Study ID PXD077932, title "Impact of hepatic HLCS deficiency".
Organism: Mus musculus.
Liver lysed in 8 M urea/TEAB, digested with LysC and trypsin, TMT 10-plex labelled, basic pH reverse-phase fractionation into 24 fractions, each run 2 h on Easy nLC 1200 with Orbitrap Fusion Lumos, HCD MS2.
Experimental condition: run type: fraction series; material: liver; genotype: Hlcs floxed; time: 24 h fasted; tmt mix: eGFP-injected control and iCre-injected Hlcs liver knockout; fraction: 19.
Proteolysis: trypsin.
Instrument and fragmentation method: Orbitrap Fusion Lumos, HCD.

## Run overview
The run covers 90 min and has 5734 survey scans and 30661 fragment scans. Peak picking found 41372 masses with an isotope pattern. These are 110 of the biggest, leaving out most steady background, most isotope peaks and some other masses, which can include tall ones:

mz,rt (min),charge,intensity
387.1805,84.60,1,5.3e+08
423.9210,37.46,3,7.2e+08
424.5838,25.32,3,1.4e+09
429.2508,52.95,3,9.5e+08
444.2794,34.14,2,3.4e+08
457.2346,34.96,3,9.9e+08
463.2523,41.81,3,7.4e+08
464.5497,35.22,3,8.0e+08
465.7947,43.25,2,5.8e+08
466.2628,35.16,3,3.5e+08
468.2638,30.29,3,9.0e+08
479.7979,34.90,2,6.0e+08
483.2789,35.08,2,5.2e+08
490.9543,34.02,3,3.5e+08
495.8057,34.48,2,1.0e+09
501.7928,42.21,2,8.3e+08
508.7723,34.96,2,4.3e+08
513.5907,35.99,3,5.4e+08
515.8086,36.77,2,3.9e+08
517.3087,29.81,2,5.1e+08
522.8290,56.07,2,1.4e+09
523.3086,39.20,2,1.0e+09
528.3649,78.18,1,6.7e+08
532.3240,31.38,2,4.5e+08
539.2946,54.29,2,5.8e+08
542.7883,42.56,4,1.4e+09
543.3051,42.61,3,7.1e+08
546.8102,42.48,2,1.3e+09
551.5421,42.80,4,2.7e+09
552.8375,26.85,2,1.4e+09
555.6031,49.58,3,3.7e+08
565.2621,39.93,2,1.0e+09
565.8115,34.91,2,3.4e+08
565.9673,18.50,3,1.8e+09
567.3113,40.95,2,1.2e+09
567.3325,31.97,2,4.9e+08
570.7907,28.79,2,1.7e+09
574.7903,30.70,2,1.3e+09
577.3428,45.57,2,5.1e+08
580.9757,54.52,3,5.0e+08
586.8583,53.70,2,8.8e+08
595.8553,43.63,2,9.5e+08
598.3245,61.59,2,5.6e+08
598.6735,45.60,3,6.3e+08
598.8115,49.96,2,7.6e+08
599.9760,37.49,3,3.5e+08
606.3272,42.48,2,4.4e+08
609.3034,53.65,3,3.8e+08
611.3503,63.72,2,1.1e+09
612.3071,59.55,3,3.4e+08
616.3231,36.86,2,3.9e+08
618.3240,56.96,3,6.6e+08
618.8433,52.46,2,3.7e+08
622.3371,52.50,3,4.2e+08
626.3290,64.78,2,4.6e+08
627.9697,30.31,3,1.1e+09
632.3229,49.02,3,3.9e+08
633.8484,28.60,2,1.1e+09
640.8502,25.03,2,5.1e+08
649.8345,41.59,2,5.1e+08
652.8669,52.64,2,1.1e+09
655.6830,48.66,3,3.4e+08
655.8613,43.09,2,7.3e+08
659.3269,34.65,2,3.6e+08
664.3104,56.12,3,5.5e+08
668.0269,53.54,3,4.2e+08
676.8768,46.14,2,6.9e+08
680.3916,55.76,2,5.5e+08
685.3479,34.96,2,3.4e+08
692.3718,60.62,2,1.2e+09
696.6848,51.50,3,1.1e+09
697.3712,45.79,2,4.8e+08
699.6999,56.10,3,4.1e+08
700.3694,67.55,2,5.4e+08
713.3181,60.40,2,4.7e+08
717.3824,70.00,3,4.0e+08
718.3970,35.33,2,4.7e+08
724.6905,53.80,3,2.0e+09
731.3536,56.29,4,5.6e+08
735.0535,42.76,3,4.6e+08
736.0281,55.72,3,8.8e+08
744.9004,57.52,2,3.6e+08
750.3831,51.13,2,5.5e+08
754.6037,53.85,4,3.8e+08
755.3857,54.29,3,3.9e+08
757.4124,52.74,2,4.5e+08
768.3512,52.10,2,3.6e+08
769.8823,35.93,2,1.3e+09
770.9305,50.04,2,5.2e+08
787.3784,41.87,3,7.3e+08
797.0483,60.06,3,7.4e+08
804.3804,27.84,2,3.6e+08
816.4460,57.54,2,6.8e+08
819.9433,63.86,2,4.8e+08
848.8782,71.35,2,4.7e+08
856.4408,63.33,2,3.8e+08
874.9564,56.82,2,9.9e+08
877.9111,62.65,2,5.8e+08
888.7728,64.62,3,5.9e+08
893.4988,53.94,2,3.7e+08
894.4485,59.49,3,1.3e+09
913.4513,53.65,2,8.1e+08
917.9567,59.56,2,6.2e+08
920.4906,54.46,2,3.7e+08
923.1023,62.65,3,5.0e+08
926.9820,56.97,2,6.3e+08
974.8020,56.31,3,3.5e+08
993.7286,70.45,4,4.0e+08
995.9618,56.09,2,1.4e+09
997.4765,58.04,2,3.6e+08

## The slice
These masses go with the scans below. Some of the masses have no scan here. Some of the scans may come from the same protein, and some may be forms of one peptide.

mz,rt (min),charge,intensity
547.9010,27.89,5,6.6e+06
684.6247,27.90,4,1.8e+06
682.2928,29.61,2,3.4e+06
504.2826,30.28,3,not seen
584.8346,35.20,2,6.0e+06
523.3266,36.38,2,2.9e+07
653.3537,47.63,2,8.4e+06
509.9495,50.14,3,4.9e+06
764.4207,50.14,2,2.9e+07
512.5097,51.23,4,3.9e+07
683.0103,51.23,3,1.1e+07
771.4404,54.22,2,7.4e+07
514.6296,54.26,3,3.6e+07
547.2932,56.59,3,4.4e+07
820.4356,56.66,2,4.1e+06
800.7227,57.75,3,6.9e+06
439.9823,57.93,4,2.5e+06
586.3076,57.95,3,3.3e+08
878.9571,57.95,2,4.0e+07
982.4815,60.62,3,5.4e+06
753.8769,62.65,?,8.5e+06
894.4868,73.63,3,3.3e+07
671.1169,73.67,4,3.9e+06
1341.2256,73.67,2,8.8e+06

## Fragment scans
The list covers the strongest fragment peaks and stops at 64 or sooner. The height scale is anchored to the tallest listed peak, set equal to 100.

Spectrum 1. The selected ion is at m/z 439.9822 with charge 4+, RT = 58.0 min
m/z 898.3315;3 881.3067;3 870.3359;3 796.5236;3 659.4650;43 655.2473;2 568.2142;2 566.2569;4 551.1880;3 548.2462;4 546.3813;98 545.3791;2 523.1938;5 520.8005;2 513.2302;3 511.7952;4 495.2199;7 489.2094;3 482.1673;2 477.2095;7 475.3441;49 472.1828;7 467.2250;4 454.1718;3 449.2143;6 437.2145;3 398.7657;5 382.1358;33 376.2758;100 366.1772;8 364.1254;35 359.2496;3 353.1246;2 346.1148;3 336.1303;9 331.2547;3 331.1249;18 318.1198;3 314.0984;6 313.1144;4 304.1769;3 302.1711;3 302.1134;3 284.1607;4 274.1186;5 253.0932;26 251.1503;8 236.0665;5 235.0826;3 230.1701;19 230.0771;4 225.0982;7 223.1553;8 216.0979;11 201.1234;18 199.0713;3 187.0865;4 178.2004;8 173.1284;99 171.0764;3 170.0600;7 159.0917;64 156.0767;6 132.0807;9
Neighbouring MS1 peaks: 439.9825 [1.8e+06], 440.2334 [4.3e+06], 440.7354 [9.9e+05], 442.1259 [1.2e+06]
Interpreted peaks: 376.2758 is y1; 475.3441 is y2; 546.3813 is y3; 659.4650 is y4; 796.5236 is y5; 398.7657 is y5^2+; 520.8005 is y7^2+; 201.1234 is b2; 302.1711 is b3; 359.2496 is y1-NH3; 511.7952 is y7-H2O^2+; 284.1607 is b3-H2O; 513.2302 is b5-H2O; 173.1284 is a2; 216.0979 is internal TN; 223.1553 is internal HL-CO; 225.0982 is internal DH-CO; 230.0771 is internal ND; 251.1503 is internal HL; 253.0932 is internal DH; 274.1186 is internal DW-CO; 302.1134 is internal DW; 313.1144 is internal TND-H2O; 331.1249 is internal TND; 364.1254 is internal EDH-H2O; 366.1772 is internal DHL; 382.1358 is internal EDH; 437.2145 is internal DHLA; 495.2199 is internal EDHL; 568.2142 is internal WEDH; 159.0917 is imm. W; 230.1701 is cleaved tag
Call: SLTNDWEDHLAVK[TMT6plex]
Reliability: near certain, 99%
From: Heat shock protein HSP 90-beta (Hsp90ab1, P11499)

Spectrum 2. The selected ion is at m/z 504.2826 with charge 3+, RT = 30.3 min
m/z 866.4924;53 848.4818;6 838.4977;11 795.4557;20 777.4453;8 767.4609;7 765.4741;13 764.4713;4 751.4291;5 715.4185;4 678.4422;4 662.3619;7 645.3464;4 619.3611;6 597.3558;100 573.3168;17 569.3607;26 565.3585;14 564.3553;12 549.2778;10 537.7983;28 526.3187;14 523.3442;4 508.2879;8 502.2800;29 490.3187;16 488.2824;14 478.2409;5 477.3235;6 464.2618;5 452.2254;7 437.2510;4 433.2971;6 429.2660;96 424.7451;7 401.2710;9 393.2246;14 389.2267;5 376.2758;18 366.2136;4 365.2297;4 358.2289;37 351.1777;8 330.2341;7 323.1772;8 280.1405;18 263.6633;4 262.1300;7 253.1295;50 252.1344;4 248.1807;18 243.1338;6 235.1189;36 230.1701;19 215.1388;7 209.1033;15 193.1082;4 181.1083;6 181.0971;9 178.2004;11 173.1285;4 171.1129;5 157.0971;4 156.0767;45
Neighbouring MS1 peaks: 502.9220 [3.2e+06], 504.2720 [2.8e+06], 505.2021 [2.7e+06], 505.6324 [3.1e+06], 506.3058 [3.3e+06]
Interpreted peaks: 156.0767 is y1; 253.1295 is y2; 366.2136 is y3; 437.2510 is y4; 508.2879 is y5; 645.3464 is y6; 323.1772 is y6^2+; 358.2289 is b1; 429.2660 is b2; 526.3187 is b3; 597.3558 is b4; 795.4557 is b6; 866.4924 is b7; 502.2800 is b8^2+; 537.7983 is b9^2+; 573.3168 is b10^2+; 235.1189 is y2-H2O; 777.4453 is b6-H2O; 848.4818 is b7-H2O; 330.2341 is a1; 401.2710 is a2; 569.3607 is a4; 767.4609 is a6; 838.4977 is a7; 181.1083 is internal AH-CO; 209.1033 is internal AH; 280.1405 is internal AHA; 351.1777 is internal AHAA; 393.2246 is internal HAAL; 478.2409 is internal PTAHA; 549.2778 is internal PTAHAA; 230.1701 is cleaved tag
Call: [TMT6plex]-QAPAPTAHAALPH
Reliability: near certain, 99%
From: Fatty acid synthase (Fasn, P19096)

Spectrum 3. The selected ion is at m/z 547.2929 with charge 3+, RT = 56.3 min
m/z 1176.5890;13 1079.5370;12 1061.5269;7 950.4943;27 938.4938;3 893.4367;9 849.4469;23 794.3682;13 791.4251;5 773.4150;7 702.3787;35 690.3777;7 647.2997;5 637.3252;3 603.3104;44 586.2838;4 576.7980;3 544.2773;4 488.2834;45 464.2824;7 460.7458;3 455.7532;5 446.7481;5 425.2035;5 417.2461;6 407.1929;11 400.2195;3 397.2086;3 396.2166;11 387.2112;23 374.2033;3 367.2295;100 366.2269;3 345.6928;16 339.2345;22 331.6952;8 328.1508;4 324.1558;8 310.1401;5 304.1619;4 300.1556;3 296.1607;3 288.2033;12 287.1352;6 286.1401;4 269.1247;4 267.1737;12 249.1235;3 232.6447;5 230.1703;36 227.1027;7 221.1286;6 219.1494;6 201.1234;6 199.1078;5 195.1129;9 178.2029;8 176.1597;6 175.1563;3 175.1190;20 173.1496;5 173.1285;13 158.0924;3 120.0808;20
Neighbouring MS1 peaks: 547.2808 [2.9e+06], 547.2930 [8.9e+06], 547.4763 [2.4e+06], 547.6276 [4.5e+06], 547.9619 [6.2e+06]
Interpreted peaks: 175.1190 is y1; 304.1619 is y2; 417.2461 is y3; 488.2834 is y4; 603.3104 is y5; 702.3787 is y6; 849.4469 is y7; 950.4943 is y8; 1079.5370 is y9; 1176.5890 is y10; 637.3252 is y11^2+; 367.2295 is b1; 464.2824 is b2; 232.6447 is b2^2+; 690.3777 is b4; 345.6928 is b4^2+; 791.4251 is b5; 396.2166 is b5^2+; 938.4938 is b6; 576.7980 is b8^2+; 158.0924 is y1-NH3; 287.1352 is y2-NH3; 400.2195 is y3-NH3; 586.2838 is y5-NH3; 1061.5269 is y9-H2O; 773.4150 is b5-H2O; 387.2112 is b5-H2O^2+; 460.7458 is b6-H2O^2+; 339.2345 is a1; 195.1129 is internal PP; 199.1078 is internal PE-CO; 221.1286 is internal TF-CO; 227.1027 is internal PE; 249.1235 is internal TF; 286.1401 is internal VDA; 300.1556 is internal DAL; 310.1401 is internal PET-H2O; 324.1558 is internal PPE; 328.1508 is internal PET; 425.2035 is internal PPET; 120.0808 is imm. F; 230.1703 is cleaved tag
Call: [TMT6plex]-HPPETFVDALER
Reliability: near certain, 99%
From: Long-chain fatty acid transport protein 5 (Slc27a5, Q4LDG0)

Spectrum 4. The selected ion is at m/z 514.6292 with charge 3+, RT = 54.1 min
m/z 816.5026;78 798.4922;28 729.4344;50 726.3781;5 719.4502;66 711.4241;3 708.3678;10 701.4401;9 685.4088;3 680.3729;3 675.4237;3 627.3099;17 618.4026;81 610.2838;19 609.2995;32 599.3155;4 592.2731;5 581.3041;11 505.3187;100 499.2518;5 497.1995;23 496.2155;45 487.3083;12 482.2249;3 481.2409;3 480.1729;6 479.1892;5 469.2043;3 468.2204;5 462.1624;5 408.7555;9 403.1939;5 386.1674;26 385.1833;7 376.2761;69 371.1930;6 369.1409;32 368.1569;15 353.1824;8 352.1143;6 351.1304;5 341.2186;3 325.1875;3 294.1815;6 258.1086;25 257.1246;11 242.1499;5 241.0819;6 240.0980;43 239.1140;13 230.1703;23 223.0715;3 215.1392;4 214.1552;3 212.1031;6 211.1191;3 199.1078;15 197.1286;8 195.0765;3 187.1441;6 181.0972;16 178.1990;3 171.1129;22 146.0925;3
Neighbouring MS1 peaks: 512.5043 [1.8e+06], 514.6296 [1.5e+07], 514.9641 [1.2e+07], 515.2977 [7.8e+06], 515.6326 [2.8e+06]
Interpreted peaks: 376.2761 is y1; 505.3187 is y2; 618.4026 is y3; 719.4502 is y4; 816.5026 is y5; 408.7555 is y5^2+; 257.1246 is b2; 386.1674 is b3; 627.3099 is b5; 726.3781 is b6; 487.3083 is y2-H2O; 701.4401 is y4-H2O; 798.4922 is y5-H2O; 239.1140 is b2-H2O; 240.0980 is b2-NH3; 368.1569 is b3-H2O; 369.1409 is b3-NH3; 496.2155 is b4-H2O; 497.1995 is b4-NH3; 609.2995 is b5-H2O; 610.2838 is b5-NH3; 708.3678 is b6-H2O; 599.3155 is a5; 171.1129 is internal PT-CO; 181.0972 is internal PT-H2O; 187.1441 is internal TL-CO; 197.1286 is internal VP; 199.1078 is internal PT; 214.1552 is internal QL-CO; 215.1392 is internal TL; 242.1499 is internal QL; 258.1086 is internal QE; 341.2186 is internal QLV; 353.1824 is internal EQL-H2O; 371.1930 is internal EQL; 499.2518 is internal QEQL; 230.1703 is cleaved tag
Call: QQEQLVPTLEK[TMT6plex]
Reliability: near certain, 98%
From: Fatty acid synthase (Fasn, P19096)

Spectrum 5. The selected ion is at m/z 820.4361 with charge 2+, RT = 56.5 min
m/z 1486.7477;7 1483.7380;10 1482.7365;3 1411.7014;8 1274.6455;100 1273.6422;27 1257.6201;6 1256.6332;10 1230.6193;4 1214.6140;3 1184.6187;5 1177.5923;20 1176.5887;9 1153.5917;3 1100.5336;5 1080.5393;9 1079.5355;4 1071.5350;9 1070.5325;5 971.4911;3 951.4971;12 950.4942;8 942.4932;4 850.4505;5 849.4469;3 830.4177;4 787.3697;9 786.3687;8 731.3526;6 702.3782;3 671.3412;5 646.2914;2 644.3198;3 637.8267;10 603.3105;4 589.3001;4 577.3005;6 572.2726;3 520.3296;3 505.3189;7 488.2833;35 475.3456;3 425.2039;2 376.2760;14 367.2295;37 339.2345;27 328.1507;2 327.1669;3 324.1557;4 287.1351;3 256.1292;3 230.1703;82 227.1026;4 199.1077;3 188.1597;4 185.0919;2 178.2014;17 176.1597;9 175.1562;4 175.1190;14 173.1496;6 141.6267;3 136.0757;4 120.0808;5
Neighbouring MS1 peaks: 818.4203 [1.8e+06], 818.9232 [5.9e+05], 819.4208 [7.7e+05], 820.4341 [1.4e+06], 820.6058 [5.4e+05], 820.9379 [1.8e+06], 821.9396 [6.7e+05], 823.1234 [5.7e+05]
Same neutral mass as scan 3, in a different charge state and at about the same time. Recurring here: that scan's y1, y4, y5, y6, y7, y8, y9 and y10.
Interpreted peaks: 175.1190 is y1; 488.2833 is y4; 603.3105 is y5; 702.3782 is y6; 849.4469 is y7; 950.4942 is y8; 1079.5355 is y9; 1176.5887 is y10; 1273.6422 is y11; 367.2295 is b1; 287.1351 is y2-NH3; 339.2345 is a1; 324.1557 is internal PPE; 328.1507 is internal PET; 425.2039 is internal PPET; 572.2726 is internal PPETF; 671.3412 is internal PPETFV; 120.0808 is imm. F; 230.1703 is cleaved tag
Call: [TMT6plex]-HPPETFVDALER
Reliability: near certain, 99%
From: Long-chain fatty acid transport protein 5 (Slc27a5, Q4LDG0)

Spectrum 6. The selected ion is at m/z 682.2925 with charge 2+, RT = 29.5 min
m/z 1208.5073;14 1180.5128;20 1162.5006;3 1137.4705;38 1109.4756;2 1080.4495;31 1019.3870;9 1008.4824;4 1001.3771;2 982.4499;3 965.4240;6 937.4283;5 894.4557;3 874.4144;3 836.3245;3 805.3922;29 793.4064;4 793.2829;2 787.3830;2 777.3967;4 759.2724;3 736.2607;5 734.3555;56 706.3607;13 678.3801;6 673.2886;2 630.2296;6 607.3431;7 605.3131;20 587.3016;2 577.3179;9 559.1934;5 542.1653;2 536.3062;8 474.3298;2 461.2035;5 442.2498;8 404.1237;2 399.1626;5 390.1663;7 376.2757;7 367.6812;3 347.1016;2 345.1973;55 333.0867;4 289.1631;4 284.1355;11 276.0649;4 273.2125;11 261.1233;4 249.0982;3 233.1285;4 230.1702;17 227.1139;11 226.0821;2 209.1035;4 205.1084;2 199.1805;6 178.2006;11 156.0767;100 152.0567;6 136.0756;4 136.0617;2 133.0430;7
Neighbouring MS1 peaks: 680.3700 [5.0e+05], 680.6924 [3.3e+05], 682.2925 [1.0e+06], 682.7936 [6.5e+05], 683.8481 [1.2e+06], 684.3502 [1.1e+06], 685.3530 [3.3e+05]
Interpreted peaks: 156.0767 is y1; 227.1139 is y2; 284.1355 is y3; 399.1626 is y4; 559.1934 is y5; 630.2296 is y6; 759.2724 is y7; 1019.3870 is y9; 345.1973 is b1; 442.2498 is b2; 605.3131 is b3; 734.3555 is b4; 805.3922 is b5; 965.4240 is b6; 1080.4495 is b7; 1137.4705 is b8; 1208.5073 is b9; 209.1035 is y2-H2O; 1001.3771 is y9-H2O; 587.3016 is b3-H2O; 787.3830 is b5-H2O; 577.3179 is a3; 706.3607 is a4; 777.3967 is a5; 937.4283 is a6; 1109.4756 is a8; 1180.5128 is a9; 673.2886 is p-H2O^2+; 233.1285 is internal PY-CO; 261.1233 is internal PY; 276.0649 is internal C[Carbamidomethyl]D; 333.0867 is internal C[Carbamidomethyl]DG; 347.1016 is internal AC[Carbamidomethyl]D; 390.1663 is internal PYE; 404.1237 is internal AC[Carbamidomethyl]DG; 461.2035 is internal PYEA; 736.2607 is internal PYEAC[Carbamidomethyl]D; 133.0430 is imm. C(cam); 136.0756 is imm. Y; 230.1702 is cleaved tag
Call: [TMT6plex]-DPYEAC[Carbamidomethyl]DGAH
Reliability: near certain, 99%
From: UDP-glucose 6-dehydrogenase (Ugdh, O70475)

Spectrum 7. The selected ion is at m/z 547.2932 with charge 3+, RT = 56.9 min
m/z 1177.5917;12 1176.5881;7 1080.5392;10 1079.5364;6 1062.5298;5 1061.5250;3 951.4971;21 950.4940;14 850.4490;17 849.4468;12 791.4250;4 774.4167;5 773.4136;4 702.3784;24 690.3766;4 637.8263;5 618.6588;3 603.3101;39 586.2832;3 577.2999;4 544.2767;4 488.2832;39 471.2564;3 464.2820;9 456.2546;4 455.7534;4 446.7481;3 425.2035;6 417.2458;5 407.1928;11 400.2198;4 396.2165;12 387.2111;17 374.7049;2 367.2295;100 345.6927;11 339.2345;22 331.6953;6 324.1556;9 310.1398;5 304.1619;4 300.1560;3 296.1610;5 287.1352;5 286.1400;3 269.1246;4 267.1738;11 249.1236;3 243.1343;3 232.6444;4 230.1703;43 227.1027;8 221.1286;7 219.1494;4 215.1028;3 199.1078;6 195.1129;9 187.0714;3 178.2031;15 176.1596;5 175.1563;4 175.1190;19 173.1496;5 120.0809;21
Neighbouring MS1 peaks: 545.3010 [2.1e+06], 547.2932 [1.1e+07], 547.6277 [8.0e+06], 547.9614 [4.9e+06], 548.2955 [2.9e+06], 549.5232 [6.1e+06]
Same neutral mass as scan 5, at another charge and at about the same time. Shared peaks include scan 5's y1, y4, y5, y6, y7, y8, y9 and y10.
Interpreted peaks: 175.1190 is y1; 304.1619 is y2; 417.2458 is y3; 488.2832 is y4; 603.3101 is y5; 702.3784 is y6; 849.4468 is y7; 950.4940 is y8; 1079.5364 is y9; 1176.5881 is y10; 367.2295 is b1; 464.2820 is b2; 232.6444 is b2^2+; 690.3766 is b4; 345.6927 is b4^2+; 791.4250 is b5; 396.2165 is b5^2+; 287.1352 is y2-NH3; 400.2198 is y3-NH3; 471.2564 is y4-NH3; 586.2832 is y5-NH3; 1061.5250 is y9-H2O; 773.4136 is b5-H2O; 387.2111 is b5-H2O^2+; 339.2345 is a1; 187.0714 is internal DA; 195.1129 is internal PP; 199.1078 is internal PE-CO; 215.1028 is internal VD; 221.1286 is internal TF-CO; 227.1027 is internal PE; 243.1343 is internal LE; 249.1236 is internal TF; 286.1400 is internal VDA; 300.1560 is internal DAL; 324.1556 is internal PPE; 425.2035 is internal PPET; 120.0809 is imm. F; 230.1703 is cleaved tag
Call: [TMT6plex]-HPPETFVDALER
Reliability: near certain, 99%
From: Long-chain fatty acid transport protein 5 (Slc27a5, Q4LDG0)

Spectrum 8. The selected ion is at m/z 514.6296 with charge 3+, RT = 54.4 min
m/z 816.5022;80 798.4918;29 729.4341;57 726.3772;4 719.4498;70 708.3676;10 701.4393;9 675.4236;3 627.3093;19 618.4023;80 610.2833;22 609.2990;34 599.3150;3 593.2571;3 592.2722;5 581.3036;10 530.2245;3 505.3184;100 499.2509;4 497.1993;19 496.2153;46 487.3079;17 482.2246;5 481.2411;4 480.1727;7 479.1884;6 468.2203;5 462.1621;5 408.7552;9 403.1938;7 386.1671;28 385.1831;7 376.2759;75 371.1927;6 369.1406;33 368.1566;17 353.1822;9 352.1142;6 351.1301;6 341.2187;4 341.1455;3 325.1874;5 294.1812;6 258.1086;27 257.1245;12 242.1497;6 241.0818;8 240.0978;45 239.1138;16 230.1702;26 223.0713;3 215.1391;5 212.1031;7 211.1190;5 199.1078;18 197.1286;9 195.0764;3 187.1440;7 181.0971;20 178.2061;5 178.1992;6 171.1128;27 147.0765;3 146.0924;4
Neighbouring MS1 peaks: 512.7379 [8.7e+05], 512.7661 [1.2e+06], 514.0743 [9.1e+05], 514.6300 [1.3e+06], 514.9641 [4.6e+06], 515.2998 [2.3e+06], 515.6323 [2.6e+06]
Same precursor as scan 4 and at about the same time. Shared peaks include scan 4's b5, b6, y1, y2, y3, y4, y5 and y5^2+.
Interpreted peaks: 376.2759 is y1; 505.3184 is y2; 618.4023 is y3; 719.4498 is y4; 816.5022 is y5; 408.7552 is y5^2+; 257.1245 is b2; 386.1671 is b3; 627.3093 is b5; 726.3772 is b6; 487.3079 is y2-H2O; 701.4393 is y4-H2O; 798.4918 is y5-H2O; 239.1138 is b2-H2O; 240.0978 is b2-NH3; 368.1566 is b3-H2O; 369.1406 is b3-NH3; 496.2153 is b4-H2O; 497.1993 is b4-NH3; 609.2990 is b5-H2O; 610.2833 is b5-NH3; 708.3676 is b6-H2O; 599.3150 is a5; 171.1128 is internal PT-CO; 181.0971 is internal PT-H2O; 187.1440 is internal TL-CO; 197.1286 is internal VP; 199.1078 is internal PT; 215.1391 is internal TL; 242.1497 is internal QL; 258.1086 is internal QE; 341.2187 is internal QLV; 353.1822 is internal EQL-H2O; 371.1927 is internal EQL; 499.2509 is internal QEQL; 230.1702 is cleaved tag
Call: QQEQLVPTLEK[TMT6plex]
Reliability: near certain, 99%
From: Fatty acid synthase (Fasn, P19096)

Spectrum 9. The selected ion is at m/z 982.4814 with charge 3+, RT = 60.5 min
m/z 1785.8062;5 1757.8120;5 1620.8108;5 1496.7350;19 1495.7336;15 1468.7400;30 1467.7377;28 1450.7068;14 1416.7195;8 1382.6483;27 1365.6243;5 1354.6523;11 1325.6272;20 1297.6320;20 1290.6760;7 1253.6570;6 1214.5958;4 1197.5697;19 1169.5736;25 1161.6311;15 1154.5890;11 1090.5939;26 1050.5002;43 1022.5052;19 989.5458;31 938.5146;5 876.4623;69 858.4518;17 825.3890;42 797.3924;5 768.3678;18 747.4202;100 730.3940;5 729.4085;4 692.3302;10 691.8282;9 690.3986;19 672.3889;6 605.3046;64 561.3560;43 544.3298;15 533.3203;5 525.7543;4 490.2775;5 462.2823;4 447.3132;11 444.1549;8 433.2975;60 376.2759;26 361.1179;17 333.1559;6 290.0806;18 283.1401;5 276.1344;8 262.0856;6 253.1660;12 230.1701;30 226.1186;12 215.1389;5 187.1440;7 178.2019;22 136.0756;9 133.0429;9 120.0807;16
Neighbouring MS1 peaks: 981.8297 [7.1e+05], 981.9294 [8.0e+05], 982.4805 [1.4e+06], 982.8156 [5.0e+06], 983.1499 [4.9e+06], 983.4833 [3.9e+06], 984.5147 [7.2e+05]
Interpreted peaks: 376.2759 is y1; 433.2975 is y2; 561.3560 is y3; 690.3986 is y4; 747.4202 is y5; 876.4623 is y6; 989.5458 is y7; 1090.5939 is y8; 1161.6311 is y9; 1290.6760 is y10; 1450.7068 is y11; 1620.8108 is y13; 490.2775 is b4; 605.3046 is b5; 768.3678 is b6; 825.3890 is b7; 1050.5002 is b9; 525.7543 is b9^2+; 1197.5697 is b10; 1325.6272 is b11; 1382.6483 is b12; 691.8282 is b12^2+; 1495.7336 is b13; 544.3298 is y3-NH3; 672.3889 is y4-H2O; 729.4085 is y5-H2O; 730.3940 is y5-NH3; 858.4518 is y6-H2O; 253.1660 is b2-NH3; 1365.6243 is b12-NH3; 462.2823 is a4; 797.3924 is a7; 1022.5052 is a9; 1169.5736 is a10; 1297.6320 is a11; 1354.6523 is a12; 1467.7377 is a13; 187.1440 is internal TL-CO; 215.1389 is internal TL; 226.1186 is internal PQ; 262.0856 is internal C[Carbamidomethyl]E-CO; 276.1344 is internal QF; 283.1401 is internal GPQ; 290.0806 is internal C[Carbamidomethyl]E; 333.1559 is internal FQG; 361.1179 is internal C[Carbamidomethyl]EA; 120.0807 is imm. F; 133.0429 is imm. C(cam); 136.0756 is imm. Y; 230.1701 is cleaved tag; 692.3302 is b12^2+ isotope; 1468.7400 is a13 isotope; 1496.7350 is b13 isotope
Call: LRGYDYGPQFQGIC[Carbamidomethyl]EATLEGEQGK[TMT6plex]
Reliability: near certain, 99%
From: Fatty acid synthase (Fasn, P19096)

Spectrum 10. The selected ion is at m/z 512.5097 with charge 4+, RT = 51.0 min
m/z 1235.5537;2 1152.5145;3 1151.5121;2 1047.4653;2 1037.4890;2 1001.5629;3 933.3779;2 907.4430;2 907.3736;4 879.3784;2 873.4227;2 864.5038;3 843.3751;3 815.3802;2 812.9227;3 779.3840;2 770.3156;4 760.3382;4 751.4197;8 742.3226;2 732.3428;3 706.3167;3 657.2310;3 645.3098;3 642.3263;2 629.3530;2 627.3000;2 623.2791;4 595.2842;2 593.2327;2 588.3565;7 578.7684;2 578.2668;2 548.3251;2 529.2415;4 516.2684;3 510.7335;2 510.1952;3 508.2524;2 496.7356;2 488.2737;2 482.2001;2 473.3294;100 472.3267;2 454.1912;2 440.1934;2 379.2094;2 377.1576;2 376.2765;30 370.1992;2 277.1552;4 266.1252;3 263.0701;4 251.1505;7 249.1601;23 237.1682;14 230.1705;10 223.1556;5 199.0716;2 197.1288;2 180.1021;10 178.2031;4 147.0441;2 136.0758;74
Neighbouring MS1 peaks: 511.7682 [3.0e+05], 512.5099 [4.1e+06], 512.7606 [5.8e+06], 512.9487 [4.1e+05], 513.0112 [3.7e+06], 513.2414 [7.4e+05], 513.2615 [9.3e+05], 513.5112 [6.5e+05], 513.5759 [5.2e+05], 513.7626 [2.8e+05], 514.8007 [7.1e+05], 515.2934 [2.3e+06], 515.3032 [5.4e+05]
Interpreted peaks: 376.2765 is y1; 473.3294 is y2; 237.1682 is y2^2+; 588.3565 is y3; 751.4197 is y4; 864.5038 is y5; 1001.5629 is y6; 277.1552 is b2; 933.3779 is b8; 249.1601 is a2; 508.2524 is p-NH3^4+; 223.1556 is internal HL-CO; 251.1505 is internal HL; 263.0701 is internal M[Oxidation]D; 266.1252 is internal GAH; 379.2094 is internal GAHL; 529.2415 is internal HIYD; 136.0758 is imm. Y; 230.1705 is cleaved tag
Call: YLM[Oxidation]DEGAHLHIYDPK[TMT6plex]
Reliability: very likely, 95%
From: UDP-glucose 6-dehydrogenase (Ugdh, O70475)

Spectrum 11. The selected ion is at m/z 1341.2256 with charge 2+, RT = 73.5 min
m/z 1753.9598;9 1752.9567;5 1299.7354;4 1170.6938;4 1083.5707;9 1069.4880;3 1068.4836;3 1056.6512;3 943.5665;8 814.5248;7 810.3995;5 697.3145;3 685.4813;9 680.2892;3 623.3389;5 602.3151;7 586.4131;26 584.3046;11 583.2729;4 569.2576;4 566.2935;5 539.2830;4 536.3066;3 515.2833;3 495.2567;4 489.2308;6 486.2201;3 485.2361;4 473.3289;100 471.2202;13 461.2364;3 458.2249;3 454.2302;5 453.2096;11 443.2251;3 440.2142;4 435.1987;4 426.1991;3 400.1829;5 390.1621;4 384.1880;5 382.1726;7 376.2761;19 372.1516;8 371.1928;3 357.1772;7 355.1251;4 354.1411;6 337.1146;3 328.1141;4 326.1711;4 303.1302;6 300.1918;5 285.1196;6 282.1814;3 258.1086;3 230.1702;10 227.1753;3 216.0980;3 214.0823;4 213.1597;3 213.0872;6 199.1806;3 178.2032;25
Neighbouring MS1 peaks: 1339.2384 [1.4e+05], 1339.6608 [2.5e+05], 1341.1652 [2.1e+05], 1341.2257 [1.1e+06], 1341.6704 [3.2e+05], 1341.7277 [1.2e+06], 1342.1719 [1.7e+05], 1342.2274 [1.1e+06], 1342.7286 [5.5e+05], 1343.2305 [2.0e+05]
Interpreted peaks: 376.2761 is y1; 473.3289 is y2; 586.4131 is y3; 685.4813 is y4; 814.5248 is y5; 943.5665 is y6; 1056.6512 is y7; 1170.6938 is y8; 1299.7354 is y9; 1752.9567 is y13; 303.1302 is b4; 390.1621 is b5; 489.2308 is b6; 602.3151 is b7; 214.0823 is b3-H2O; 285.1196 is b4-H2O; 372.1516 is b5-H2O; 471.2202 is b6-H2O; 584.3046 is b7-H2O; 461.2364 is a6; 199.1806 is internal LI-CO; 213.0872 is internal DP; 213.1597 is internal VL; 216.0980 is internal SGA; 227.1753 is internal LI; 258.1086 is internal QE; 282.1814 is internal SVL-H2O; 300.1918 is internal SVL; 326.1711 is internal PDL; 328.1141 is internal DPD; 357.1772 is internal DLQ; 371.1928 is internal LQE; 454.2302 is internal PDLQ; 485.2361 is internal LQEN; 486.2201 is internal DLQE; 583.2729 is internal PDLQE; 697.3145 is internal PDLQEN; 230.1702 is cleaved tag; 1753.9598 is y13 isotope
Call: SSGASVLIVDPDLQENLEEVLPK[TMT6plex]
Reliability: near certain, 99%
From: Long-chain fatty acid transport protein 5 (Slc27a5, Q4LDG0)

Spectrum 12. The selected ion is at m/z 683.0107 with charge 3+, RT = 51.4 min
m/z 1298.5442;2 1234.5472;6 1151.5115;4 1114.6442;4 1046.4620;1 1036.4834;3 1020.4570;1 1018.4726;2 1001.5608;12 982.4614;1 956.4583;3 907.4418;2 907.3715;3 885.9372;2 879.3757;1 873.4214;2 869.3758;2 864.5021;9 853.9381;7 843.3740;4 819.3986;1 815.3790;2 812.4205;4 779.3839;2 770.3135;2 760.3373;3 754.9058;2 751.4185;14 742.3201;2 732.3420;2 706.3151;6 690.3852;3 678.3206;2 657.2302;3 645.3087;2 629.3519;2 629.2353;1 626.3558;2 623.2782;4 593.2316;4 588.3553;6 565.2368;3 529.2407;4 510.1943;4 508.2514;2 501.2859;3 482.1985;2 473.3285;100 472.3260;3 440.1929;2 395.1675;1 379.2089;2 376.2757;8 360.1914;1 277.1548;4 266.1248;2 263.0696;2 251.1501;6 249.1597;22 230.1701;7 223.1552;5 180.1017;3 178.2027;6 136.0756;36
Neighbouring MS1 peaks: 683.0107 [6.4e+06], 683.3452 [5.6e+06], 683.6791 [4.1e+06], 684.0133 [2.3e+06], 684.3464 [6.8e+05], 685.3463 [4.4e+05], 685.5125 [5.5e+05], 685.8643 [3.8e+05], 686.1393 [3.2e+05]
The same neutral mass as scan 10, at another charge and at about the same time. Recurring here: that scan's b2, y1, y2, y3, y4, y5 and y6.
Interpreted peaks: 376.2757 is y1; 473.3285 is y2; 588.3553 is y3; 751.4185 is y4; 864.5021 is y5; 1001.5608 is y6; 501.2859 is y6^2+; 1114.6442 is y7; 626.3558 is y8^2+; 690.3852 is y10^2+; 754.9058 is y11^2+; 812.4205 is y12^2+; 885.9372 is y13^2+; 277.1548 is b2; 1046.4620 is b9; 853.9381 is y13-CH4SO^2+; 360.1914 is b3-CH4SO; 869.3758 is b8-CH4SO; 982.4614 is b9-CH4SO; 249.1597 is a2; 1018.4726 is a9; 223.1552 is internal HL-CO; 251.1501 is internal HL; 263.0696 is internal M[Oxidation]D; 266.1248 is internal GAH; 379.2089 is internal GAHL; 395.1675 is internal EGAH; 529.2407 is internal HIYD; 136.0756 is imm. Y; 230.1701 is cleaved tag
Call: YLM[Oxidation]DEGAHLHIYDPK[TMT6plex]
Reliability: near certain, 99%
From: UDP-glucose 6-dehydrogenase (Ugdh, O70475)

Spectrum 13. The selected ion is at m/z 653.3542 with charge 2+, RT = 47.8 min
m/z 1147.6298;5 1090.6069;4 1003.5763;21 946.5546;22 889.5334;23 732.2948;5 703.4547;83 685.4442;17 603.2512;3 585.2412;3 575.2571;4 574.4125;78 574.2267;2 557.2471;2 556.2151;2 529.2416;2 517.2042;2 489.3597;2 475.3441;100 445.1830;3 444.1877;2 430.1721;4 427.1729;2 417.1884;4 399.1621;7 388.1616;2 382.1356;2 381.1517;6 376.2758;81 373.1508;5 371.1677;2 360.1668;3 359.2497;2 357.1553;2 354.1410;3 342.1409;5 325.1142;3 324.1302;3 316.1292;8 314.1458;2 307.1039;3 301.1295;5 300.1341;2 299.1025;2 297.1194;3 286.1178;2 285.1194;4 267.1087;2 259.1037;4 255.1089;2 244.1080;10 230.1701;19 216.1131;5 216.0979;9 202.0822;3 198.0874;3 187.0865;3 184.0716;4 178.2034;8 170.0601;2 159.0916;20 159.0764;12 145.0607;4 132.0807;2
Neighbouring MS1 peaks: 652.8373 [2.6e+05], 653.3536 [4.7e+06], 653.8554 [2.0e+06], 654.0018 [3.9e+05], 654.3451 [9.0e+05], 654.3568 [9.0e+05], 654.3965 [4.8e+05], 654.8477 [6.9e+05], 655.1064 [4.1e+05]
Interpreted peaks: 376.2758 is y1; 475.3441 is y2; 574.4125 is y3; 703.4547 is y4; 889.5334 is y5; 946.5546 is y6; 1003.5763 is y7; 1090.6069 is y8; 1147.6298 is y9; 159.0764 is b2; 216.0979 is b3; 603.2512 is b7; 732.2948 is b8; 359.2497 is y1-NH3; 685.4442 is y4-H2O; 198.0874 is b3-H2O; 285.1194 is b4-H2O; 342.1409 is b5-H2O; 399.1621 is b6-H2O; 585.2412 is b7-H2O; 575.2571 is a7; 145.0607 is internal GS; 184.0716 is internal GSG-H2O; 202.0822 is internal GSG; 216.1131 is internal GW-CO; 244.1080 is internal GW; 259.1037 is internal GSGG; 301.1295 is internal GGW; 316.1292 is internal WE; 373.1508 is internal GWE; 388.1616 is internal SGGW; 430.1721 is internal GGWE; 159.0916 is imm. W; 230.1701 is cleaved tag
Call: SAGSGGWEVVK[TMT6plex]
Reliability: near certain, 99%
From: Transmembrane protein 214 (Tmem214, Q8BM55)

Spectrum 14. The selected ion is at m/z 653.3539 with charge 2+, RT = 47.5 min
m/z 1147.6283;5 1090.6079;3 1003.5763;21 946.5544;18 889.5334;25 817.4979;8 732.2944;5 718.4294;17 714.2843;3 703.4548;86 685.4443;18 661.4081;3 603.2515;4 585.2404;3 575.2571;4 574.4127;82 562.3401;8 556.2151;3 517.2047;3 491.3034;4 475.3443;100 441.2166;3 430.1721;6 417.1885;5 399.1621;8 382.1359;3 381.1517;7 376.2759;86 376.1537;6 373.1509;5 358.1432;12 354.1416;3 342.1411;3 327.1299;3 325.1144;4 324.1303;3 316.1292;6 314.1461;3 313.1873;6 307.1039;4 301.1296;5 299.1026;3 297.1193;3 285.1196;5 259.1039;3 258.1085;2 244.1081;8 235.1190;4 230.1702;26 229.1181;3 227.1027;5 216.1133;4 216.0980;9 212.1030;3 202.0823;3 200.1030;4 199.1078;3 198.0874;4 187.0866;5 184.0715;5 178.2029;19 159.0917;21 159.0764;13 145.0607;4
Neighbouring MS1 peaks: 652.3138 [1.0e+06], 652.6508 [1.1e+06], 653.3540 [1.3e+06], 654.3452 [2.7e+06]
Same precursor as scan 13 and at about the same time. Shared peaks include that scan's y2, y3, y4, y5, y6, y7, y8 and y9.
Interpreted peaks: 376.2759 is y1; 475.3443 is y2; 574.4127 is y3; 703.4548 is y4; 889.5334 is y5; 946.5544 is y6; 1003.5763 is y7; 1090.6079 is y8; 1147.6283 is y9; 159.0764 is b2; 216.0980 is b3; 603.2515 is b7; 732.2944 is b8; 685.4443 is y4-H2O; 198.0874 is b3-H2O; 285.1196 is b4-H2O; 342.1411 is b5-H2O; 399.1621 is b6-H2O; 585.2404 is b7-H2O; 714.2843 is b8-H2O; 575.2571 is a7; 145.0607 is internal GS; 184.0715 is internal GSG-H2O; 202.0823 is internal GSG; 216.1133 is internal GW-CO; 229.1181 is internal EV; 244.1081 is internal GW; 259.1039 is internal GSGG; 301.1296 is internal GGW; 316.1292 is internal WE; 373.1509 is internal GWE; 430.1721 is internal GGWE; 159.0917 is imm. W; 230.1702 is cleaved tag
Call: SAGSGGWEVVK[TMT6plex]
Reliability: near certain, 99%
From: Transmembrane protein 214 (Tmem214, Q8BM55)

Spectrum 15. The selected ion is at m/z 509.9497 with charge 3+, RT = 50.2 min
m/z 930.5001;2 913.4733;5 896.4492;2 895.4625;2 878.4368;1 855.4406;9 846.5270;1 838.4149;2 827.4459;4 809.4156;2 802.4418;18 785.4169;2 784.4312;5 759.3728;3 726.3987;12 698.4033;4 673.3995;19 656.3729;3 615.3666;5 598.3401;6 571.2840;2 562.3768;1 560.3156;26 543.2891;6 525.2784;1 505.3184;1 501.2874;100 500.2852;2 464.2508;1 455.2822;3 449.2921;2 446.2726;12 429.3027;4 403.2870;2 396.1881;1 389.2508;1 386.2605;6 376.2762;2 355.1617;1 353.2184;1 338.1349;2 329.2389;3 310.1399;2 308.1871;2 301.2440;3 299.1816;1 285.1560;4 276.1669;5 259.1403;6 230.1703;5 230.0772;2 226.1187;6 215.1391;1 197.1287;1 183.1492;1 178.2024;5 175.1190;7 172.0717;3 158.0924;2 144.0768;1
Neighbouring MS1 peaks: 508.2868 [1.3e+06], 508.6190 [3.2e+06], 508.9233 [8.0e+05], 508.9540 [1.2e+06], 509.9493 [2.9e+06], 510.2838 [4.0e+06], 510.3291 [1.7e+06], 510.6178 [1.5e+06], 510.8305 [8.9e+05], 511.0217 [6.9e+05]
Interpreted peaks: 175.1190 is y1; 276.1669 is y2; 389.2508 is y3; 446.2726 is y4; 560.3156 is y5; 673.3995 is y6; 802.4418 is y7; 930.5001 is y8; 329.2389 is b1; 386.2605 is b2; 501.2874 is b3; 598.3401 is b4; 726.3987 is b5; 855.4406 is b6; 158.0924 is y1-NH3; 259.1403 is y2-NH3; 543.2891 is y5-NH3; 656.3729 is y6-NH3; 784.4312 is y7-H2O; 785.4169 is y7-NH3; 913.4733 is y8-NH3; 838.4149 is b6-NH3; 301.2440 is a1; 698.4033 is a5; 827.4459 is a6; 144.0768 is internal NG-CO; 172.0717 is internal NG; 197.1287 is internal IT-H2O; 215.1391 is internal IT; 226.1187 is internal PQ; 285.1560 is internal LNG; 355.1617 is internal PQE; 230.1703 is cleaved tag
Call: [TMT6plex]-VGDPQELNGITR
Reliability: near certain, 99%
From: Fatty acid synthase (Fasn, P19096)

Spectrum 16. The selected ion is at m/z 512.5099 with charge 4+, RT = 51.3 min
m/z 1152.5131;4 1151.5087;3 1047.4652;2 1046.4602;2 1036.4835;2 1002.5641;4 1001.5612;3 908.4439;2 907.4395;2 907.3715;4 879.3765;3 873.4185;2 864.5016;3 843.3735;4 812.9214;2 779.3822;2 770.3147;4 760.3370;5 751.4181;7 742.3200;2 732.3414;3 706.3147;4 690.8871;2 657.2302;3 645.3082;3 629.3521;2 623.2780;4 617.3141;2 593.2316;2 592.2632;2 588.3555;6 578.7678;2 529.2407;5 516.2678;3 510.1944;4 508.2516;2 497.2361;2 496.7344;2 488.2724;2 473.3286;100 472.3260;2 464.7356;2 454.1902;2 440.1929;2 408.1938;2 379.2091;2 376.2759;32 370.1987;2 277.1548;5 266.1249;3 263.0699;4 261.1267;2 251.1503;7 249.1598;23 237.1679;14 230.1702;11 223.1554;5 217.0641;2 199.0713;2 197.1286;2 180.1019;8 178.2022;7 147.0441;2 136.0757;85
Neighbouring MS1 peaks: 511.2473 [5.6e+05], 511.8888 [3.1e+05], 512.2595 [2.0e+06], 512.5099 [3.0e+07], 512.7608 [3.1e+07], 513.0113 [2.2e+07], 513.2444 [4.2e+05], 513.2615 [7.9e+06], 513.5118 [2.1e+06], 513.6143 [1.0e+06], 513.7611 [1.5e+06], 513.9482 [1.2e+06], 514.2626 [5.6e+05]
Same neutral mass as scan 12, at another charge and at about the same time. Shared peaks include scan 12's b2, b9, y1, y2, y3, y4, y5 and y6.
Interpreted peaks: 376.2759 is y1; 473.3286 is y2; 237.1679 is y2^2+; 588.3555 is y3; 751.4181 is y4; 864.5016 is y5; 1001.5612 is y6; 277.1548 is b2; 1046.4602 is b9; 592.2632 is b10^2+; 249.1598 is a2; 508.2516 is p-NH3^4+; 223.1554 is internal HL-CO; 251.1503 is internal HL; 261.1267 is internal LM[Oxidation]; 263.0699 is internal M[Oxidation]D; 266.1249 is internal GAH; 379.2091 is internal GAHL; 529.2407 is internal HIYD; 136.0757 is imm. Y; 230.1702 is cleaved tag; 1002.5641 is y6 isotope; 1047.4652 is b9 isotope
Call: YLM[Oxidation]DEGAHLHIYDPK[TMT6plex]
Reliability: likely, 80%
Could also be: YLMDEGAH[Oxidation]LHIYDPK[TMT6plex], long shot, 20%
The doubt is over which residue is modified.
From: UDP-glucose 6-dehydrogenase (Ugdh, O70475)

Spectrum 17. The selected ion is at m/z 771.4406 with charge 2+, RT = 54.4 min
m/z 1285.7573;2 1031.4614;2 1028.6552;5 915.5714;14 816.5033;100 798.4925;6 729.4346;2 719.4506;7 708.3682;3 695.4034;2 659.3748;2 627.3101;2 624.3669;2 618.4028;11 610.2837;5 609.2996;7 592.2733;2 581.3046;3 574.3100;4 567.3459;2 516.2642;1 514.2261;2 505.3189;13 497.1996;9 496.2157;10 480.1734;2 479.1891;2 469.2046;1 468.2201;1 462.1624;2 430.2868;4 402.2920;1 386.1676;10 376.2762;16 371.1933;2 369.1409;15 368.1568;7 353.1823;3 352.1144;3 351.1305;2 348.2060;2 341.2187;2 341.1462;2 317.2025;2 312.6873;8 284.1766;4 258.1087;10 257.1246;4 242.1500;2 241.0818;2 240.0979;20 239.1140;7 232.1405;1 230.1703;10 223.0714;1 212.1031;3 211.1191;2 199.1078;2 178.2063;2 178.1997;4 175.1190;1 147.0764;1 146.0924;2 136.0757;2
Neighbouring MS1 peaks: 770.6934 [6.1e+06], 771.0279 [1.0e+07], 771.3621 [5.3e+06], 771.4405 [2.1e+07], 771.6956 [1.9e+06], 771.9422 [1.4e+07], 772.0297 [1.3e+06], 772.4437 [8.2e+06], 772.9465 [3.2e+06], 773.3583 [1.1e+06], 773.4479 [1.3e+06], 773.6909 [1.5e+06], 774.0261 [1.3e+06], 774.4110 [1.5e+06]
Same neutral mass as scan 8, in a different charge state and at about the same time. Shared peaks include scan 8's b2, b3, b5, y1, y2, y3, y4 and y5.
Interpreted peaks: 376.2762 is y1; 505.3189 is y2; 618.4028 is y3; 719.4506 is y4; 816.5033 is y5; 915.5714 is y6; 1028.6552 is y7; 1285.7573 is y9; 257.1246 is b2; 386.1676 is b3; 514.2261 is b4; 627.3101 is b5; 798.4925 is y5-H2O; 239.1140 is b2-H2O; 240.0979 is b2-NH3; 368.1568 is b3-H2O; 369.1409 is b3-NH3; 496.2157 is b4-H2O; 497.1996 is b4-NH3; 609.2996 is b5-H2O; 610.2837 is b5-NH3; 708.3682 is b6-H2O; 199.1078 is internal PT; 242.1500 is internal QL; 258.1087 is internal QE; 341.2187 is internal QLV; 353.1823 is internal EQL-H2O; 371.1933 is internal EQL; 230.1703 is cleaved tag
Call: QQEQLVPTLEK[TMT6plex]
Reliability: near certain, 99%
From: Fatty acid synthase (Fasn, P19096)

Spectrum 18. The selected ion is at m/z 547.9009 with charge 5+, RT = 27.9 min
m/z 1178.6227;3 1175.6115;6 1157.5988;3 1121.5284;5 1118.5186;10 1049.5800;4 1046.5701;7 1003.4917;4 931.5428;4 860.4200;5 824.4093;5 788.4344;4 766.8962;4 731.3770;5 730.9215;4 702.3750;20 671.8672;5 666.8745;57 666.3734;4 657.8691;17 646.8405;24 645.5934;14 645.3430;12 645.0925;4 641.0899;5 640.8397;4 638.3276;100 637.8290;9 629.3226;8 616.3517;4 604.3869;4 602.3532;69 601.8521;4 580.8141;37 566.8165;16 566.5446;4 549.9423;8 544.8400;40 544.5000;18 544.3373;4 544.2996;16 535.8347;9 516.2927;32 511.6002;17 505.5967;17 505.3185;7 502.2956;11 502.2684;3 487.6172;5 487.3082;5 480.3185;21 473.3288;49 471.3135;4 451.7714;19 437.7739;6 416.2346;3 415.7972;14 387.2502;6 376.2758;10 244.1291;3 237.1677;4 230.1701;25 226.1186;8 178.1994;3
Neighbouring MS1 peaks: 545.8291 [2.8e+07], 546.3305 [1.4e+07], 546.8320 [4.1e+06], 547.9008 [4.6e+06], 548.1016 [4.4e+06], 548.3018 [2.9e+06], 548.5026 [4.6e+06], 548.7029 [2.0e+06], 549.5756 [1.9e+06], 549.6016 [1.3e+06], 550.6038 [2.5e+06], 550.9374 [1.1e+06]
Interpreted peaks: 376.2758 is y1; 473.3288 is y2; 237.1677 is y2^2+; 415.7972 is y3^2+; 480.3185 is y4^2+; 544.8400 is y5^2+; 602.3532 is y6^2+; 666.8745 is y7^2+; 702.3750 is b8^2+; 766.8962 is b9^2+; 511.6002 is b9^3+; 824.4093 is b10^2+; 549.9423 is b10^3+; 471.3135 is y4-H2O^2+; 535.8347 is y5-H2O^2+; 657.8691 is y7-H2O^2+; 544.2996 is p-H2O^5+; 544.5000 is p-NH3^5+; 487.3082 is internal EK[TMT6plex]; 616.3517 is internal EK[TMT6plex]E; 731.3770 is internal EEDK[TMT6plex]; 230.1701 is cleaved tag
Call: GEK[TMT6plex]EEEDK[TMT6plex]EDEEK[TMT6plex]PK[TMT6plex]
Reliability: near certain, 99%
From: Heat shock protein HSP 90-beta (Hsp90ab1, P11499)

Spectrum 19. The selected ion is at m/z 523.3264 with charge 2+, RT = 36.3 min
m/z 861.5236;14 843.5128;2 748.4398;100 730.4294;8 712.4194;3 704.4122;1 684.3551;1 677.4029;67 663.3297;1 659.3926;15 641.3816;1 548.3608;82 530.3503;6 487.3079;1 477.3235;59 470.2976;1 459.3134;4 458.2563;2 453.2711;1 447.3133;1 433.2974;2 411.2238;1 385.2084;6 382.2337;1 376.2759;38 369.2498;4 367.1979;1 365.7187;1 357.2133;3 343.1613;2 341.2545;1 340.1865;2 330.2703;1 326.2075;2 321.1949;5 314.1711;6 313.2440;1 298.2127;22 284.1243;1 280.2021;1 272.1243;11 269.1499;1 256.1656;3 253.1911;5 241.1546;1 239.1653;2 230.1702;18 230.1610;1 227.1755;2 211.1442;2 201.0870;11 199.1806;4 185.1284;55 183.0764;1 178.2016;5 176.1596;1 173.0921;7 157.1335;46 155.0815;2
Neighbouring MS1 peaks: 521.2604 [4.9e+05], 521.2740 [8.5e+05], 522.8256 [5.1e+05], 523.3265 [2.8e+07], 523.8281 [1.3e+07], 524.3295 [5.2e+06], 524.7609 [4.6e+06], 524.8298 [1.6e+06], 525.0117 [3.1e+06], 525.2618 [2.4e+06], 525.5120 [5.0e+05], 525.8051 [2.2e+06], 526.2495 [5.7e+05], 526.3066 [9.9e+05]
Interpreted peaks: 376.2759 is y1; 477.3235 is y2; 548.3608 is y3; 677.4029 is y4; 748.4398 is y5; 861.5236 is y6; 185.1284 is b2; 298.2127 is b3; 369.2498 is b4; 459.3134 is y2-H2O; 530.3503 is y3-H2O; 659.3926 is y4-H2O; 730.4294 is y5-H2O; 365.7187 is y5-H2O^2+; 843.5128 is y6-H2O; 280.2021 is b3-H2O; 157.1335 is a2; 341.2545 is a4; 155.0815 is internal AT-H2O; 173.0921 is internal AT; 183.0764 is internal AE-H2O; 199.1806 is internal LI-CO; 201.0870 is internal AE; 227.1755 is internal LI; 272.1243 is internal AEA; 314.1711 is internal IAE; 385.2084 is internal IAEA; 230.1702 is cleaved tag
Call: ALIAEATK[TMT6plex]
Reliability: near certain, 99%
From: Fatty acid synthase (Fasn, P19096)

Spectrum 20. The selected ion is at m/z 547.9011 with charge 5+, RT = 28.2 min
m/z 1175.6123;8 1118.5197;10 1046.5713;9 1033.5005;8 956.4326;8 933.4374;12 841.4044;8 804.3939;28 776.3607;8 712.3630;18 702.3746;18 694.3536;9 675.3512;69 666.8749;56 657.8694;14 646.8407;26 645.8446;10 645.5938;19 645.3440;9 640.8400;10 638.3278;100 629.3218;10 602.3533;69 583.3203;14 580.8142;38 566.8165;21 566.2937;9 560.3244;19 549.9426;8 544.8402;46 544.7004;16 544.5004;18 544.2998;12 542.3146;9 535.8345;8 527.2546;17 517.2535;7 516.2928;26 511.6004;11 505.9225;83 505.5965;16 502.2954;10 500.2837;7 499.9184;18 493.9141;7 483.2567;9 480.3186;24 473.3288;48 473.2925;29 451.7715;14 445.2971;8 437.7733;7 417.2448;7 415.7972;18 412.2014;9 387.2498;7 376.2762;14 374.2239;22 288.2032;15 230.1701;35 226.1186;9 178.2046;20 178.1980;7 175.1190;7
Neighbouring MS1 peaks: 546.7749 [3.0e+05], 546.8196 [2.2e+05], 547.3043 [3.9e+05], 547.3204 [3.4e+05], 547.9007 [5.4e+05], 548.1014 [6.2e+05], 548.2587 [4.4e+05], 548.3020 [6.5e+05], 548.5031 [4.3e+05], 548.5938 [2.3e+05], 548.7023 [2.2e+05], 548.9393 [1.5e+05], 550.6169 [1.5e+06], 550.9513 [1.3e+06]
Same precursor as scan 18 and at about the same time. The peaks in common include that scan's b10^3+, y1, y2, y3^2+, y4^2+, y5^2+, y6^2+ and y7^2+.
Interpreted peaks: 376.2762 is y1; 473.3288 is y2; 415.7972 is y3^2+; 480.3186 is y4^2+; 544.8402 is y5^2+; 602.3533 is y6^2+; 666.8749 is y7^2+; 702.3746 is b8^2+; 511.6004 is b9^3+; 549.9426 is b10^3+; 535.8345 is y5-H2O^2+; 657.8694 is y7-H2O^2+; 544.2998 is p-H2O^5+; 544.5004 is p-NH3^5+; 230.1701 is cleaved tag; 544.7004 is p-NH3^5+ isotope
Call: GEK[TMT6plex]EEEDK[TMT6plex]EDEEK[TMT6plex]PK[TMT6plex]
Reliability: near certain, 99%
From: Heat shock protein HSP 90-beta (Hsp90ab1, P11499)

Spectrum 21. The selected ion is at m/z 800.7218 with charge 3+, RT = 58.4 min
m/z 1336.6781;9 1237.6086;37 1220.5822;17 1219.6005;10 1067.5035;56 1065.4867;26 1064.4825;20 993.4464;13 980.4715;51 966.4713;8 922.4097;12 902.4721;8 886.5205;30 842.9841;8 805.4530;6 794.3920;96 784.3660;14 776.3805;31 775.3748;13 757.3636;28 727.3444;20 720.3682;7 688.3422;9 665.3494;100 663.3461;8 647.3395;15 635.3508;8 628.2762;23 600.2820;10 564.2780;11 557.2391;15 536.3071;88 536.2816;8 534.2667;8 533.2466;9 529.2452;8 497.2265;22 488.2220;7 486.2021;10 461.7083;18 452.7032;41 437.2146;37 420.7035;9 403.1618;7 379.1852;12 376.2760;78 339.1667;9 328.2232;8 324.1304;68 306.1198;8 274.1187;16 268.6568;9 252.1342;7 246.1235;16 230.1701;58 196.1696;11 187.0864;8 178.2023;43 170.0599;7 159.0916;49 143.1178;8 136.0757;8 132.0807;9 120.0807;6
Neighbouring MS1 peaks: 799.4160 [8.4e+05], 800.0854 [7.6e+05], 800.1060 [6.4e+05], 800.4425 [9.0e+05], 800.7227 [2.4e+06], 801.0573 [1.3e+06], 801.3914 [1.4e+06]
Interpreted peaks: 376.2760 is y1; 536.3071 is y2; 268.6568 is y2^2+; 665.3494 is y3; 794.3920 is y4; 980.4715 is y5; 1067.5035 is y6; 1237.6086 is y8; 1336.6781 is y9; 324.1304 is b3; 437.2146 is b4; 534.2667 is b5; 688.3422 is b7; 775.3748 is b8; 922.4097 is b9; 461.7083 is b9^2+; 993.4464 is b10; 497.2265 is b10^2+; 1064.4825 is b11; 1220.5822 is b13; 647.3395 is y3-H2O; 776.3805 is y4-H2O; 1219.6005 is y8-H2O; 306.1198 is b3-H2O; 757.3636 is b8-H2O; 379.1852 is b8-H2O^2+; 452.7032 is b9-H2O^2+; 488.2220 is b10-H2O^2+; 246.1235 is internal SW-CO; 252.1342 is internal PPG; 274.1187 is internal SW; 339.1667 is internal PPGS; 403.1618 is internal SWE; 486.2021 is internal PPGSM[Oxidation]; 557.2391 is internal PPGSM[Oxidation]A; 159.0916 is imm. W; 230.1701 is cleaved tag; 1065.4867 is b11 isotope
Call: DAHLPPGSM[Oxidation]AAVGLSWEEC[Carbamidomethyl]K[TMT6plex]
Reliability: near certain, 99%
From: Fatty acid synthase (Fasn, P19096)

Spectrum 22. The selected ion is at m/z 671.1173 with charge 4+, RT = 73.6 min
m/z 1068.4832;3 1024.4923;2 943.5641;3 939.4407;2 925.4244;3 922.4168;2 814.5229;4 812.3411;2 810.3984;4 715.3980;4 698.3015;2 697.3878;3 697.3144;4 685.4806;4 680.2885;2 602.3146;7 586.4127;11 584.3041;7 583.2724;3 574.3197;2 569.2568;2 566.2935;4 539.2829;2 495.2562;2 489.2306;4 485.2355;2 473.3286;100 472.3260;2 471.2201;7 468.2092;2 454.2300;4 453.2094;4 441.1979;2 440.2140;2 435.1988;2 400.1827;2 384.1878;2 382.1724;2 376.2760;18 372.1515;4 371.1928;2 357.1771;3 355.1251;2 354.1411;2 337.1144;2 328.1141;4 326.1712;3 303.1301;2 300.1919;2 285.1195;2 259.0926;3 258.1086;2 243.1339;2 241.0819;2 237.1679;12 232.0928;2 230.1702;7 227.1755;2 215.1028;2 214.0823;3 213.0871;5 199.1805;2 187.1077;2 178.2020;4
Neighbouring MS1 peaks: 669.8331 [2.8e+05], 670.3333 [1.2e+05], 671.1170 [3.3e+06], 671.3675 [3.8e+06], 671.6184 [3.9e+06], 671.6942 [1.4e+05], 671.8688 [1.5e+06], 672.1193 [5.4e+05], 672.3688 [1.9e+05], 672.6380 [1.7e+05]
The same neutral mass as scan 11, in a different charge state and at about the same time. The peaks in common include that scan's b6, b7, y1, y2, y3, y4, y5 and y6.
Interpreted peaks: 376.2760 is y1; 473.3286 is y2; 237.1679 is y2^2+; 586.4127 is y3; 685.4806 is y4; 814.5229 is y5; 943.5641 is y6; 232.0928 is b3; 303.1301 is b4; 489.2306 is b6; 602.3146 is b7; 715.3980 is b8; 214.0823 is b3-H2O; 285.1195 is b4-H2O; 372.1515 is b5-H2O; 471.2201 is b6-H2O; 584.3041 is b7-H2O; 697.3878 is b8-H2O; 574.3197 is a7; 187.1077 is internal SV; 199.1805 is internal LI-CO; 213.0871 is internal DP; 215.1028 is internal VD; 227.1755 is internal LI; 241.0819 is internal EE-H2O; 243.1339 is internal LE; 258.1086 is internal QE; 259.0926 is internal EE; 300.1919 is internal SVL; 326.1712 is internal PDL; 328.1141 is internal DPD; 357.1771 is internal DLQ; 371.1928 is internal LQE; 441.1979 is internal DPDL; 454.2300 is internal PDLQ; 485.2355 is internal LQEN; 583.2724 is internal PDLQE; 697.3144 is internal PDLQEN; 230.1702 is cleaved tag
Call: SSGASVLIVDPDLQENLEEVLPK[TMT6plex]
Reliability: near certain, 99%
From: Long-chain fatty acid transport protein 5 (Slc27a5, Q4LDG0)

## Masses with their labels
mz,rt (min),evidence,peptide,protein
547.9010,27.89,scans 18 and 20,GEK[TMT6plex]EEEDK[TMT6plex]EDEEK[TMT6plex]PK[TMT6plex],Hsp90ab1
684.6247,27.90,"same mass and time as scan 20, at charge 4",GEK[TMT6plex]EEEDK[TMT6plex]EDEEK[TMT6plex]PK[TMT6plex],Hsp90ab1
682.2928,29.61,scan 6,[TMT6plex]-DPYEAC[Carbamidomethyl]DGAH,Ugdh
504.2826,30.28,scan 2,[TMT6plex]-QAPAPTAHAALPH,Fasn
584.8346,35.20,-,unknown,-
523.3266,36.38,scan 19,ALIAEATK[TMT6plex],Fasn
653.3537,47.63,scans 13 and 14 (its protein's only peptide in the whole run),SAGSGGWEVVK[TMT6plex],Tmem214 (rests on one peptide)
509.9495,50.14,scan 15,[TMT6plex]-VGDPQELNGITR,Fasn
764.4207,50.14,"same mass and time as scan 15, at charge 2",[TMT6plex]-VGDPQELNGITR,Fasn
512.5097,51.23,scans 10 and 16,YLM[Oxidation]DEGAHLHIYDPK[TMT6plex],Ugdh
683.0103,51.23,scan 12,YLM[Oxidation]DEGAHLHIYDPK[TMT6plex],Ugdh
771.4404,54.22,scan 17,QQEQLVPTLEK[TMT6plex],Fasn
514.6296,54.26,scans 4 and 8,QQEQLVPTLEK[TMT6plex],Fasn
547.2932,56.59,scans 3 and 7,[TMT6plex]-HPPETFVDALER,Slc27a5
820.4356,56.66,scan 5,[TMT6plex]-HPPETFVDALER,Slc27a5
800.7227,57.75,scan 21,DAHLPPGSM[Oxidation]AAVGLSWEEC[Carbamidomethyl]K[TMT6plex],Fasn
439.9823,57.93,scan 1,SLTNDWEDHLAVK[TMT6plex],Hsp90ab1
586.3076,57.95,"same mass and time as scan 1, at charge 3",SLTNDWEDHLAVK[TMT6plex],Hsp90ab1
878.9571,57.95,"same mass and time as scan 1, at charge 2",SLTNDWEDHLAVK[TMT6plex],Hsp90ab1
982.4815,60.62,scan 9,LRGYDYGPQFQGIC[Carbamidomethyl]EATLEGEQGK[TMT6plex],Fasn
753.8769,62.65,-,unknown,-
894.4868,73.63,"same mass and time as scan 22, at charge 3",SSGASVLIVDPDLQENLEEVLPK[TMT6plex],Slc27a5
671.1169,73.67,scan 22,SSGASVLIVDPDLQENLEEVLPK[TMT6plex],Slc27a5
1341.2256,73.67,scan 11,SSGASVLIVDPDLQENLEEVLPK[TMT6plex],Slc27a5

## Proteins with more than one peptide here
- Scans 1, 18 and 20: 2 peptides of Heat shock protein HSP 90-beta (Hsp90ab1, P11499). These scans cover residues 235-249 and 307-319 of its 724 residues.
- Scans 2, 4, 8, 9, 15, 17, 19 and 21: 6 peptides of Fatty acid synthase (Fasn, P19096). These scans cover residues 299-310, 410-422, 612-631, 997-1020, 1107-1117 and 1947-1954 of its 2504 residues.
- Scans 3, 5, 7, 11 and 22: 2 peptides of Long-chain fatty acid transport protein 5 (Slc27a5, Q4LDG0). These scans cover residues 110-121 and 218-240 of its 689 residues.
- Scans 6, 10, 12 and 16: 2 peptides of UDP-glucose 6-dehydrogenase (Ugdh, O70475). These scans cover residues 356-370 and 400-409 of its 493 residues.